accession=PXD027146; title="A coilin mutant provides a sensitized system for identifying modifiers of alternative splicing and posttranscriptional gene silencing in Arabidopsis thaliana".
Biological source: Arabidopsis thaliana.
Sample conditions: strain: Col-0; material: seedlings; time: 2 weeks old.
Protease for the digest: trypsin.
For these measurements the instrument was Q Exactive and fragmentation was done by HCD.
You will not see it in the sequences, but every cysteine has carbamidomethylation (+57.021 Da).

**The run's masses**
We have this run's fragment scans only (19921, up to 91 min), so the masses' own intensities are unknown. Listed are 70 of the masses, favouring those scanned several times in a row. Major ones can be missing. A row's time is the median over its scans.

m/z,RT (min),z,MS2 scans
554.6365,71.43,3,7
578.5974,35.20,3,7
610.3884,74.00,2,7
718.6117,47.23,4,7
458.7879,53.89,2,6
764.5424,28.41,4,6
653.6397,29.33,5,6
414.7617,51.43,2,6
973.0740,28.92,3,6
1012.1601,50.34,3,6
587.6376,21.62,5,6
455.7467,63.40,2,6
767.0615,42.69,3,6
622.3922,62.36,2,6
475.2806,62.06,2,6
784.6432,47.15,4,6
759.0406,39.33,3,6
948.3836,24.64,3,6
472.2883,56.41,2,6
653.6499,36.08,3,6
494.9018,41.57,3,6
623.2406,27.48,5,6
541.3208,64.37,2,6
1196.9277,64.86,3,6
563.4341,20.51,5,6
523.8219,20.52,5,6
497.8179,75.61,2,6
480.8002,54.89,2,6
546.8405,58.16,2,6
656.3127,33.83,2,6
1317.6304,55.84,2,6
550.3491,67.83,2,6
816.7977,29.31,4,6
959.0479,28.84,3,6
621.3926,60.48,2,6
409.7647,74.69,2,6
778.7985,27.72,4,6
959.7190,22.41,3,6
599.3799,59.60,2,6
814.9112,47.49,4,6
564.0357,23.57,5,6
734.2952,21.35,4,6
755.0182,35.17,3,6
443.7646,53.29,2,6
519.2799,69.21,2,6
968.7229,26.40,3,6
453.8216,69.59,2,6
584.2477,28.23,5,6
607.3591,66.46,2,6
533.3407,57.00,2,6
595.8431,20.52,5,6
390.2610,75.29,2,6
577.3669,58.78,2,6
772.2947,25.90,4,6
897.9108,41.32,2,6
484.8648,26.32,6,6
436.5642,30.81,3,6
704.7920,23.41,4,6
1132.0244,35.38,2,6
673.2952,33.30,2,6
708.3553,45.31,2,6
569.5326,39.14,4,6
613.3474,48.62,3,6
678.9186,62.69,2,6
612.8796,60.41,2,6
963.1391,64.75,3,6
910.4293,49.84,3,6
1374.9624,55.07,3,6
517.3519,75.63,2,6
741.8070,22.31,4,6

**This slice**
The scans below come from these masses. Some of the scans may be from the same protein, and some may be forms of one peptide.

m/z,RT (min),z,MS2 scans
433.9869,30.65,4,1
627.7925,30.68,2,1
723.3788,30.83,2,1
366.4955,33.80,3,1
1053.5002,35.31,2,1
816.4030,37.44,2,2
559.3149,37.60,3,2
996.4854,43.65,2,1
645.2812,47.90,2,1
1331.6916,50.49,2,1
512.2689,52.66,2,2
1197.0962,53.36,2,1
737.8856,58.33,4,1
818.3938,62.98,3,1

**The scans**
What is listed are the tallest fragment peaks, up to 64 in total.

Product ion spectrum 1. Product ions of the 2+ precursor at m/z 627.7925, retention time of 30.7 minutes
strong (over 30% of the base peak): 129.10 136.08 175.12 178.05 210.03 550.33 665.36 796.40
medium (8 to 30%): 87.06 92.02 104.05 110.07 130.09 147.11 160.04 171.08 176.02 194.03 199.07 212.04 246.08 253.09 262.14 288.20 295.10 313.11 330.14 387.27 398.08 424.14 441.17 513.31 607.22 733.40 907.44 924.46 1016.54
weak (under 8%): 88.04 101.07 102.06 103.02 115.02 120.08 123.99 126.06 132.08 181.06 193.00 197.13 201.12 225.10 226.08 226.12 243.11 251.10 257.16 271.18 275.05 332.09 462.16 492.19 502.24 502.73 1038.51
Putative peptide: ESNQMDYVIR 99%
Fragment matches:
87.06 imm. N
88.04 imm. D
101.07 imm. Q
102.06 a1
104.05 imm. M
136.08 imm. Y
175.12 y1
199.07 b2-H2O
271.18 y2-NH3
288.20 y2
313.11 b3-H2O
330.14 int. SNQ
387.27 y3
441.17 b4-H2O
550.33 y4
665.36 y5
796.40 y6
907.44 y7-NH3
924.46 y7
1038.51 y8

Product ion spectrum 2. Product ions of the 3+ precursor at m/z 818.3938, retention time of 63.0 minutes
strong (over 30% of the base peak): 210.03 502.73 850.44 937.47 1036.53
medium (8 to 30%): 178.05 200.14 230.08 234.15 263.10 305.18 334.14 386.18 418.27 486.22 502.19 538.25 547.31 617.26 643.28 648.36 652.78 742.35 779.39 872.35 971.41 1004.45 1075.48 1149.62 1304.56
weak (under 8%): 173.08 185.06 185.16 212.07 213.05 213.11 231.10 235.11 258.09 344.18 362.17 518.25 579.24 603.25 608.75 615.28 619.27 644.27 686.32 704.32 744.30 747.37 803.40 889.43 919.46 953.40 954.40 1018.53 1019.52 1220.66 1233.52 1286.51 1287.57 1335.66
Putative peptide: DNPCKEQVFDAIVSAMTELASK 99%
Fragment matches:
212.07 b2-H2O
213.05 b2-NH3
230.08 b2
231.10 int. TE
234.15 y2
235.11 int. FD-CO
258.09 int. PC
263.10 int. FD
305.18 y3
334.14 int. FDA
344.18 int. TEL
362.17 int. VFD
386.18 int. PCK
418.27 y4
486.22 b8(2+)
547.31 y5
608.75 b10-NH3(2+)
617.26 b10(2+)
643.28 int. PCKEQ
644.27 b11-NH3(2+)
648.36 y6
652.78 b11(2+)
742.35 int. PCKEQV
744.30 b6
779.39 y7
850.44 y8
872.35 b7
919.46 y9-H2O
937.47 y9
954.40 b8-NH3
971.41 b8
1018.53 y10-H2O
1036.53 y10
1149.62 y11
1220.66 y12
1233.52 b10
1304.56 b11

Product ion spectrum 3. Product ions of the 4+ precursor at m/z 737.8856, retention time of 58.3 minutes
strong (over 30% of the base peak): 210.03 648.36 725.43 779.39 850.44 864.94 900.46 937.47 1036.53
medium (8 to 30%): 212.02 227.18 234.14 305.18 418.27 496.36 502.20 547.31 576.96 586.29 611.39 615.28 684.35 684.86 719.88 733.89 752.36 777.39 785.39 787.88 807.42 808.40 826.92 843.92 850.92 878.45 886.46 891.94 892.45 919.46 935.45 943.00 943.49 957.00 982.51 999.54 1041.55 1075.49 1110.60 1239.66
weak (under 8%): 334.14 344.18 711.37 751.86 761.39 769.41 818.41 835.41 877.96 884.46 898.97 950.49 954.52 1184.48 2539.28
Against scan 2, the neutral mass is about 495.35 Da heavier. Recurring here: scan 2's y3, y4, y5, y6, y7, y8, y9 and y10. Moved by the same mass, divided by the ion's charge: scan 2's b2 to 725.43 (b6 here), b6 to 1239.66 (b10 here), b8(2+) to 733.89 (b12(2+) here), b10(2+) to 864.94 (b14(2+) here), b11(2+) to 900.46 (b15(2+) here).
Putative peptide: ILIRDNPCKEQVFDAIVSAMTELASK 99%
Fragment matches:
227.18 b2
234.14 y2
305.18 y3
334.14 int. FDA
344.18 int. TEL
418.27 y4
496.36 b4
547.31 y5
576.96 b14(3+)
611.39 b5
648.36 y6
684.35 b11(2+)
684.86 b11(2+)+i
725.43 b6
733.89 b12(2+)
761.39 y7-H2O
779.39 y7
807.42 b13(2+)
850.44 y8
864.94 b14(2+)
891.94 b15-NH3(2+)
900.46 b15(2+)
919.46 y9-H2O
937.47 y9
954.52 a8
957.00 b16(2+)
982.51 b8
1036.53 y10
1041.55 b18-NH3(2+)
1110.60 b9
1239.66 b10

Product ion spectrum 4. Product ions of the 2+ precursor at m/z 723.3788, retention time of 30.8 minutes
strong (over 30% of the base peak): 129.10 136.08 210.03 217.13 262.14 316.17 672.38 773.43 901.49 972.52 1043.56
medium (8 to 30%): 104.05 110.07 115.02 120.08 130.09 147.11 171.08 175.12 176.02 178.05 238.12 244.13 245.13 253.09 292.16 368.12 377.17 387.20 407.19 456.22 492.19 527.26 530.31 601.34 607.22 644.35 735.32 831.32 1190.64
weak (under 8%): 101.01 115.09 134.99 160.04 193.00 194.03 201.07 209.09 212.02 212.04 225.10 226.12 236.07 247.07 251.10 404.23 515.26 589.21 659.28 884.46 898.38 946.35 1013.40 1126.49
Putative peptide: GTPFAAQTAAGNAIR 99%
Fragment matches:
120.08 imm. F
175.12 y1
226.12 int. TAA-H2O
238.12 b3-H2O
244.13 int. TAA
316.17 int. PFA
387.20 int. PFAA
456.22 b5-H2O
515.26 int. PFAAQ
527.26 b6-H2O
530.31 y5
601.34 y6
644.35 y13(2+)
672.38 y7
773.43 y8
884.46 y9-NH3
901.49 y9
972.52 y10
1043.56 y11
1190.64 y12

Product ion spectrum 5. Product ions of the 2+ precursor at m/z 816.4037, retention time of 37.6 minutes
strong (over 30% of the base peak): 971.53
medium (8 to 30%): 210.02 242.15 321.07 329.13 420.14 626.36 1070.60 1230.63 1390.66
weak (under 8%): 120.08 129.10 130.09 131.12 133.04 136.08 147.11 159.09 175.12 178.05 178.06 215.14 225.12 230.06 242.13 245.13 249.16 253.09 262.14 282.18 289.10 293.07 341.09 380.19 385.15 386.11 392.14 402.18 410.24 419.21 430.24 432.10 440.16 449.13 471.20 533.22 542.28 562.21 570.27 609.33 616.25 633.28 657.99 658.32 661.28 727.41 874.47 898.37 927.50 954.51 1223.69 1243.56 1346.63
Putative peptide: LQCCVPFTPVTGPR 99%
Fragment matches:
120.08 imm. F
133.04 imm. C(cam)
175.12 y1
225.12 b2-NH3
242.15 b2
245.13 int. PF
289.10 int. QC
293.07 int. CC-CO
321.07 int. CC
385.15 b3-NH3
402.18 b3
420.14 int. CCV
430.24 y4
449.13 int. QCC
562.21 b4
609.33 y6-NH3
626.36 y6
633.28 a5
661.28 b5
727.41 y7
874.47 y8
954.51 y9-NH3
971.53 y9
1070.60 y10
1230.63 y11
1390.66 y12

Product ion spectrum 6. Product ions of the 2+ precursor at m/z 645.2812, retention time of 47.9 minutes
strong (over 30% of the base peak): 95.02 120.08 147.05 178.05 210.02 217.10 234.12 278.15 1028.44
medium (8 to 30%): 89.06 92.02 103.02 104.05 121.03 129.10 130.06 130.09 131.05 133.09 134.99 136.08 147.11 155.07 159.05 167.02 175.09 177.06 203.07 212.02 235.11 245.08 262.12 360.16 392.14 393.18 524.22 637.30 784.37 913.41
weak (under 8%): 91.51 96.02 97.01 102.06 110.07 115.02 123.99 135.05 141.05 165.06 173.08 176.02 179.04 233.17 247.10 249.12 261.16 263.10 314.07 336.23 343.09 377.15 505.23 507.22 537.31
Putative peptide: NFDEFLMDMK 99%
Fragment matches:
102.06 imm. E
104.05 imm. M
120.08 imm. F
129.10 y1-H2O
130.09 y1-NH3
147.11 y1
234.12 a2
262.12 b2
278.15 y2
360.16 int. LMD
377.15 b3
392.14 int. FDE
393.18 y3
505.23 int. DEFL
507.22 int. FLMD
524.22 y4
637.30 y5
784.37 y6
913.41 y7
1028.44 y8

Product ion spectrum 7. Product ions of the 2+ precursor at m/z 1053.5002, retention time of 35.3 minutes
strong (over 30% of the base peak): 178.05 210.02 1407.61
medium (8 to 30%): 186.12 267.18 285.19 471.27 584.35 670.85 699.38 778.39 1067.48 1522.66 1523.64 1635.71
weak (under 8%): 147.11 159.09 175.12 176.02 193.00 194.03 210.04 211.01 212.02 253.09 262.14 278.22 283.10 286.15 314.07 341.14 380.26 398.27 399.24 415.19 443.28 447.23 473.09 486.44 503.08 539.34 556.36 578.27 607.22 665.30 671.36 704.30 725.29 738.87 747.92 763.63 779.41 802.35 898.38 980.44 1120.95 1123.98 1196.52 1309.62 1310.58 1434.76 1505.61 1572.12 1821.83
Putative peptide: GKVWLDPNESSDISMANSR 99%
Fragment matches:
159.09 imm. W
175.12 y1
186.12 b2
267.18 b3-H2O
285.19 b3
286.15 int. VW
341.14 int. PNE
399.24 int. VWL
443.28 a4
447.23 y4
471.27 b4
556.36 a5
578.27 y5
584.35 b5
665.30 y6
699.38 b6
704.30 y13(2+)
778.39 y7
779.41 b7-NH3
980.44 y9
1067.48 y10
1196.52 y11
1310.58 y12
1407.61 y13
1505.61 y14-NH3
1522.66 y14
1635.71 y15

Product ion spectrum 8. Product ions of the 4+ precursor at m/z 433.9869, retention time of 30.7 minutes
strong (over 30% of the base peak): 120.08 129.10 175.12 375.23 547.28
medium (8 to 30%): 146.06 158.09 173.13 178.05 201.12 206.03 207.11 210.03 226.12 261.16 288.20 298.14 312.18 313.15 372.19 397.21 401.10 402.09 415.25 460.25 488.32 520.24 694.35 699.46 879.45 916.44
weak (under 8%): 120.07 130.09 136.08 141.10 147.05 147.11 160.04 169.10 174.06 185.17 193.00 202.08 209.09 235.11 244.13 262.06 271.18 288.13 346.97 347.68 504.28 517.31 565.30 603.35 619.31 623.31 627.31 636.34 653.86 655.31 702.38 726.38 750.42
Putative peptide: SNKPAEVKEFDISLR 99%
Fragment matches:
120.08 imm. F
158.09 y1-NH3
175.12 y1
202.08 b2
271.18 y2-NH3
288.20 y2
298.14 int. PAE
313.15 b3-NH3
375.23 y3
488.32 y4
504.28 y8(2+)
520.24 int. KEFD
603.35 y5
623.31 b11(2+)
627.31 b6
653.86 y11(2+)
702.38 y12(2+)
726.38 b7
750.42 y6
879.45 y7

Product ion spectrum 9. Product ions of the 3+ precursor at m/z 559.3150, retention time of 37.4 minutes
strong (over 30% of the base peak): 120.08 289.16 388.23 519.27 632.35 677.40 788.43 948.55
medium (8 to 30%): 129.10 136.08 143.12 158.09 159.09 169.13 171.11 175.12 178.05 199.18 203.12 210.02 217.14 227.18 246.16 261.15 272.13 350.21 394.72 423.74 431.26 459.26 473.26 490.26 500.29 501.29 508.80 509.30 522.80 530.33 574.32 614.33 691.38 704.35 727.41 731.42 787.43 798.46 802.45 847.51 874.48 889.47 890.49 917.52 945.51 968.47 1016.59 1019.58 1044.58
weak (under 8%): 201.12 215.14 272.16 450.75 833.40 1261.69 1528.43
Putative peptide: AKREEIFAVIMVGGR 99%
Fragment matches:
120.08 imm. F
143.12 int. AV-CO
158.09 y1-NH3
171.11 int. AV
175.12 y1
272.13 y3-NH3
289.16 y3
388.23 y4
473.26 b8(2+)
519.27 y5
522.80 b9(2+)
614.33 b5
632.35 y6
727.41 b6
731.42 y7
802.45 y8
874.48 b7
917.52 a8
945.51 b8
1016.59 a9
1044.58 b9

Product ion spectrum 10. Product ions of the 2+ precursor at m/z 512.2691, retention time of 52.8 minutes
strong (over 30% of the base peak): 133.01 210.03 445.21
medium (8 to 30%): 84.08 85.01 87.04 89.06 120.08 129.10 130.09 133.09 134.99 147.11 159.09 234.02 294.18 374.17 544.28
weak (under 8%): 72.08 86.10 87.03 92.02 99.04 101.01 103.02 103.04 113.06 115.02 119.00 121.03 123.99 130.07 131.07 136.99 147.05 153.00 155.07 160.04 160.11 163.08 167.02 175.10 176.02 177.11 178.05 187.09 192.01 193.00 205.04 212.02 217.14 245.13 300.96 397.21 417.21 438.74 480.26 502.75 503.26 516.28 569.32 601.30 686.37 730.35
Putative peptide: (pyro)-QYVGIWFK 95%
Fragment matches:
72.08 imm. V
84.08 imm. K-NH3
86.10 imm. L/I
120.08 imm. F
129.10 y1-H2O
130.09 y1-NH3
147.11 y1
159.09 imm. W
294.18 y2
374.17 b3
480.26 y3
516.28 a5
544.28 b5
730.35 b6

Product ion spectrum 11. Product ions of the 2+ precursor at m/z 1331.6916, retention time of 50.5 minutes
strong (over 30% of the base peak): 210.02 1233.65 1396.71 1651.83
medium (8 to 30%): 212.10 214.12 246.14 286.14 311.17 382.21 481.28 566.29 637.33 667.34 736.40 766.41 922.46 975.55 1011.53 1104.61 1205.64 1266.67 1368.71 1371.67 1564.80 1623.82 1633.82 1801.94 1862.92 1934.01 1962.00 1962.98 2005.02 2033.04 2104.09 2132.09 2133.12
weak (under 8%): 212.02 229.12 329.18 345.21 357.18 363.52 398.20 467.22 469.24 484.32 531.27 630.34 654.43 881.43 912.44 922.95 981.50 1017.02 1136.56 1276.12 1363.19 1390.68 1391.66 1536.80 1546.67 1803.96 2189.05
Putative peptide: IRITGITGYEEYPASPNVAVGEVNL 99%
Fragment matches:
212.10 int. PN
214.12 int. NV
229.12 y2-NH3
246.14 y2
286.14 int. VGE
311.17 int. PNV
329.18 int. GITG
345.21 y3
357.18 int. AVGE
382.21 int. PNVA
398.20 int. SPNV
467.22 int. PASPN
481.28 int. PNVAV
484.32 b4
531.27 y5
566.29 int. PASPNV
630.34 y6
654.43 b6
922.95 b17-H2O(2+)
975.55 b9
981.50 b18(2+)
1011.53 y10
1017.02 b19(2+)
1104.61 b10
1233.65 b11
1266.67 y13
1368.71 a12
1396.71 b12
1536.80 a14
1564.80 b14
1633.82 b15-H2O
1651.83 b15
1862.92 b17
1934.01 a18
1962.00 b18
2033.04 b19
2132.09 b20

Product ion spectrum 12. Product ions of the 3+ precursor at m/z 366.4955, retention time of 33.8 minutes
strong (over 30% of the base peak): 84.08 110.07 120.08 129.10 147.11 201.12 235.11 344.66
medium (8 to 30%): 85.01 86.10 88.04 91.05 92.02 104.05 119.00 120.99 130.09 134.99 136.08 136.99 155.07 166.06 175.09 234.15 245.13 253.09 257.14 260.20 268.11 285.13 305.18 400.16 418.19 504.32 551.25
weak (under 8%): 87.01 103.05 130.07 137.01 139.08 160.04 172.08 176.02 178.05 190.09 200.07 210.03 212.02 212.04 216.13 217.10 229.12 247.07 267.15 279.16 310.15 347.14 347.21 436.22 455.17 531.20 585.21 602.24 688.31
Putative peptide: DFFHDMASK 99%
Fragment matches:
84.08 imm. K-NH3
88.04 a1
104.05 imm. M
110.07 imm. H
120.08 imm. F
129.10 y1-H2O
130.09 y1-NH3
147.11 y1
216.13 y2-H2O
234.15 y2
235.11 a2
247.07 int. DM
253.09 int. HD
257.14 int. FH-CO
285.13 int. FH
305.18 y3
344.66 y6(2+)
400.16 int. FHD
418.19 y7(2+)
436.22 y4
455.17 int. HDMA
531.20 int. FHDM
551.25 y5
688.31 y6

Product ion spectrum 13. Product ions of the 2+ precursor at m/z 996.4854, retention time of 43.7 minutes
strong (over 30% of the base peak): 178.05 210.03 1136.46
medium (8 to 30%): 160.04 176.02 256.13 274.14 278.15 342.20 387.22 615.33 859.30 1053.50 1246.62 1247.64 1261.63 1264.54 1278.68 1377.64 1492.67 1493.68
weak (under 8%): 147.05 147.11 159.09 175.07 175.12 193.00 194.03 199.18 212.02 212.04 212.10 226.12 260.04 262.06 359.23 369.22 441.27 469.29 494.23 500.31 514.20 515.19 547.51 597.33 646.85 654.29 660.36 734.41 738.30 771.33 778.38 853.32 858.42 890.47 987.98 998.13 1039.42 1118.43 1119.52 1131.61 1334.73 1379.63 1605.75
Putative peptide: SSVLIDIKPWDDETDMK 99%
Fragment matches:
147.11 y1
159.09 imm. W
175.07 b2
256.13 b3-H2O
274.14 b3
278.15 y2
342.20 int. LID
359.23 a4
369.22 b4-H2O
387.22 b4
441.27 int. VLID
494.23 y4
500.31 b5
514.20 int. PWDD
597.33 b6-H2O
615.33 b6
738.30 y6
853.32 y7
987.98 p-NH3(2+)
1136.46 y9
1264.54 y10
1377.64 y11
1492.67 y12
1493.68 y12+i
1605.75 y13

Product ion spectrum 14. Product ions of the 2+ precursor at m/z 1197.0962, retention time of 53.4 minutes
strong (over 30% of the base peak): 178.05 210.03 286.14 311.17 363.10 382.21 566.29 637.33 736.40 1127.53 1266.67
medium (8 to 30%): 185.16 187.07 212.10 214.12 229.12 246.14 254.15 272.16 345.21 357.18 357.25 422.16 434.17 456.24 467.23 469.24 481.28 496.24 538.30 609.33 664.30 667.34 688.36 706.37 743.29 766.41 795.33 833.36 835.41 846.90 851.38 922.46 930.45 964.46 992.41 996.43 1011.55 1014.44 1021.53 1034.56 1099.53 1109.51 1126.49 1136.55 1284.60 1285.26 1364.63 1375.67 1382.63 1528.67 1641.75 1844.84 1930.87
Against scan 11, this peptide measures about 269.19 Da lighter. Recurring here: scan 11's y2, y3, y10 and y13. Shifted by that mass: that scan's b9 to 706.37 (b7 here), b10 to 835.41 (b8 here), b11 to 964.46 (b9 here), b12 to 1127.53 (b10 here), b15 to 1382.63 (b13 here).
Putative peptide: ITGITGYEEYPASPNVAVGEVNL 90%
Fragment matches:
229.12 y2-NH3
246.14 y2
254.15 b3-H2O
272.16 b3
286.14 int. VGE
311.17 int. PNV
345.21 y3
357.18 int. AVGE
382.21 int. PNVA
422.16 int. YEE
456.24 y4-H2O
467.23 int. PASPN
538.30 int. PNVAVG
566.29 int. PASPNV
688.36 b7-H2O
706.37 b7
835.41 b8
964.46 b9
1011.55 y10
1099.53 a10
1109.51 b10-H2O
1127.53 b10
1266.67 y13
1364.63 b13-H2O
1382.63 b13

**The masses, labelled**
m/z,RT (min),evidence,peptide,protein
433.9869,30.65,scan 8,SNKPAEVKEFDISLR,Uncharacterized protein (A0A178W2B7)
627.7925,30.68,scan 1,ESNQMDYVIR,Uncharacterized protein (A0A178W2B7)
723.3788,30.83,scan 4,GTPFAAQTAAGNAIR,rps11
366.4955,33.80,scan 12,DFFHDMASK,Uncharacterized protein (A0A178W2B7)
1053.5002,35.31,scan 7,GKVWLDPNESSDISMANSR,RPL19A
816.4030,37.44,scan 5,LQCCVPFTPVTGPR,Uncharacterized protein (A0A178W2B7)
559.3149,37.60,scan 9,AKREEIFAVIMVGGR,RPL21
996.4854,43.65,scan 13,SSVLIDIKPWDDETDMK,At1g30230
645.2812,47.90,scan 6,NFDEFLMDMK,Uncharacterized protein (A0A178W2B7)
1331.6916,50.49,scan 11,IRITGITGYEEYPASPNVAVGEVNL,RPL21
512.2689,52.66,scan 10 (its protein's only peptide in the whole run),(pyro)-QYVGIWFK,At1g61360 (or a close relative) (rests on one peptide)
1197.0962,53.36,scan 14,ITGITGYEEYPASPNVAVGEVNL,RPL21
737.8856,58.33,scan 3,ILIRDNPCKEQVFDAIVSAMTELASK,Uncharacterized protein (A0A178W2B7)
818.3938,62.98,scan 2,DNPCKEQVFDAIVSAMTELASK,Uncharacterized protein (A0A178W2B7)

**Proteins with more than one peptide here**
- Scans 1, 2, 3, 5, 6, 8 and 12: 7 peptides of Uncharacterized protein (At2g23390, A0A178W2B7). These scans cover residues 46-60, 186-225, 266-275, 332-340 and 447-456 of its 469 residues.
- Scans 9, 11 and 14: 3 peptides of Large ribosomal subunit protein bL21c (RPL21, P51412). These scans cover residues 95-109 and 196-220 of its 220 residues.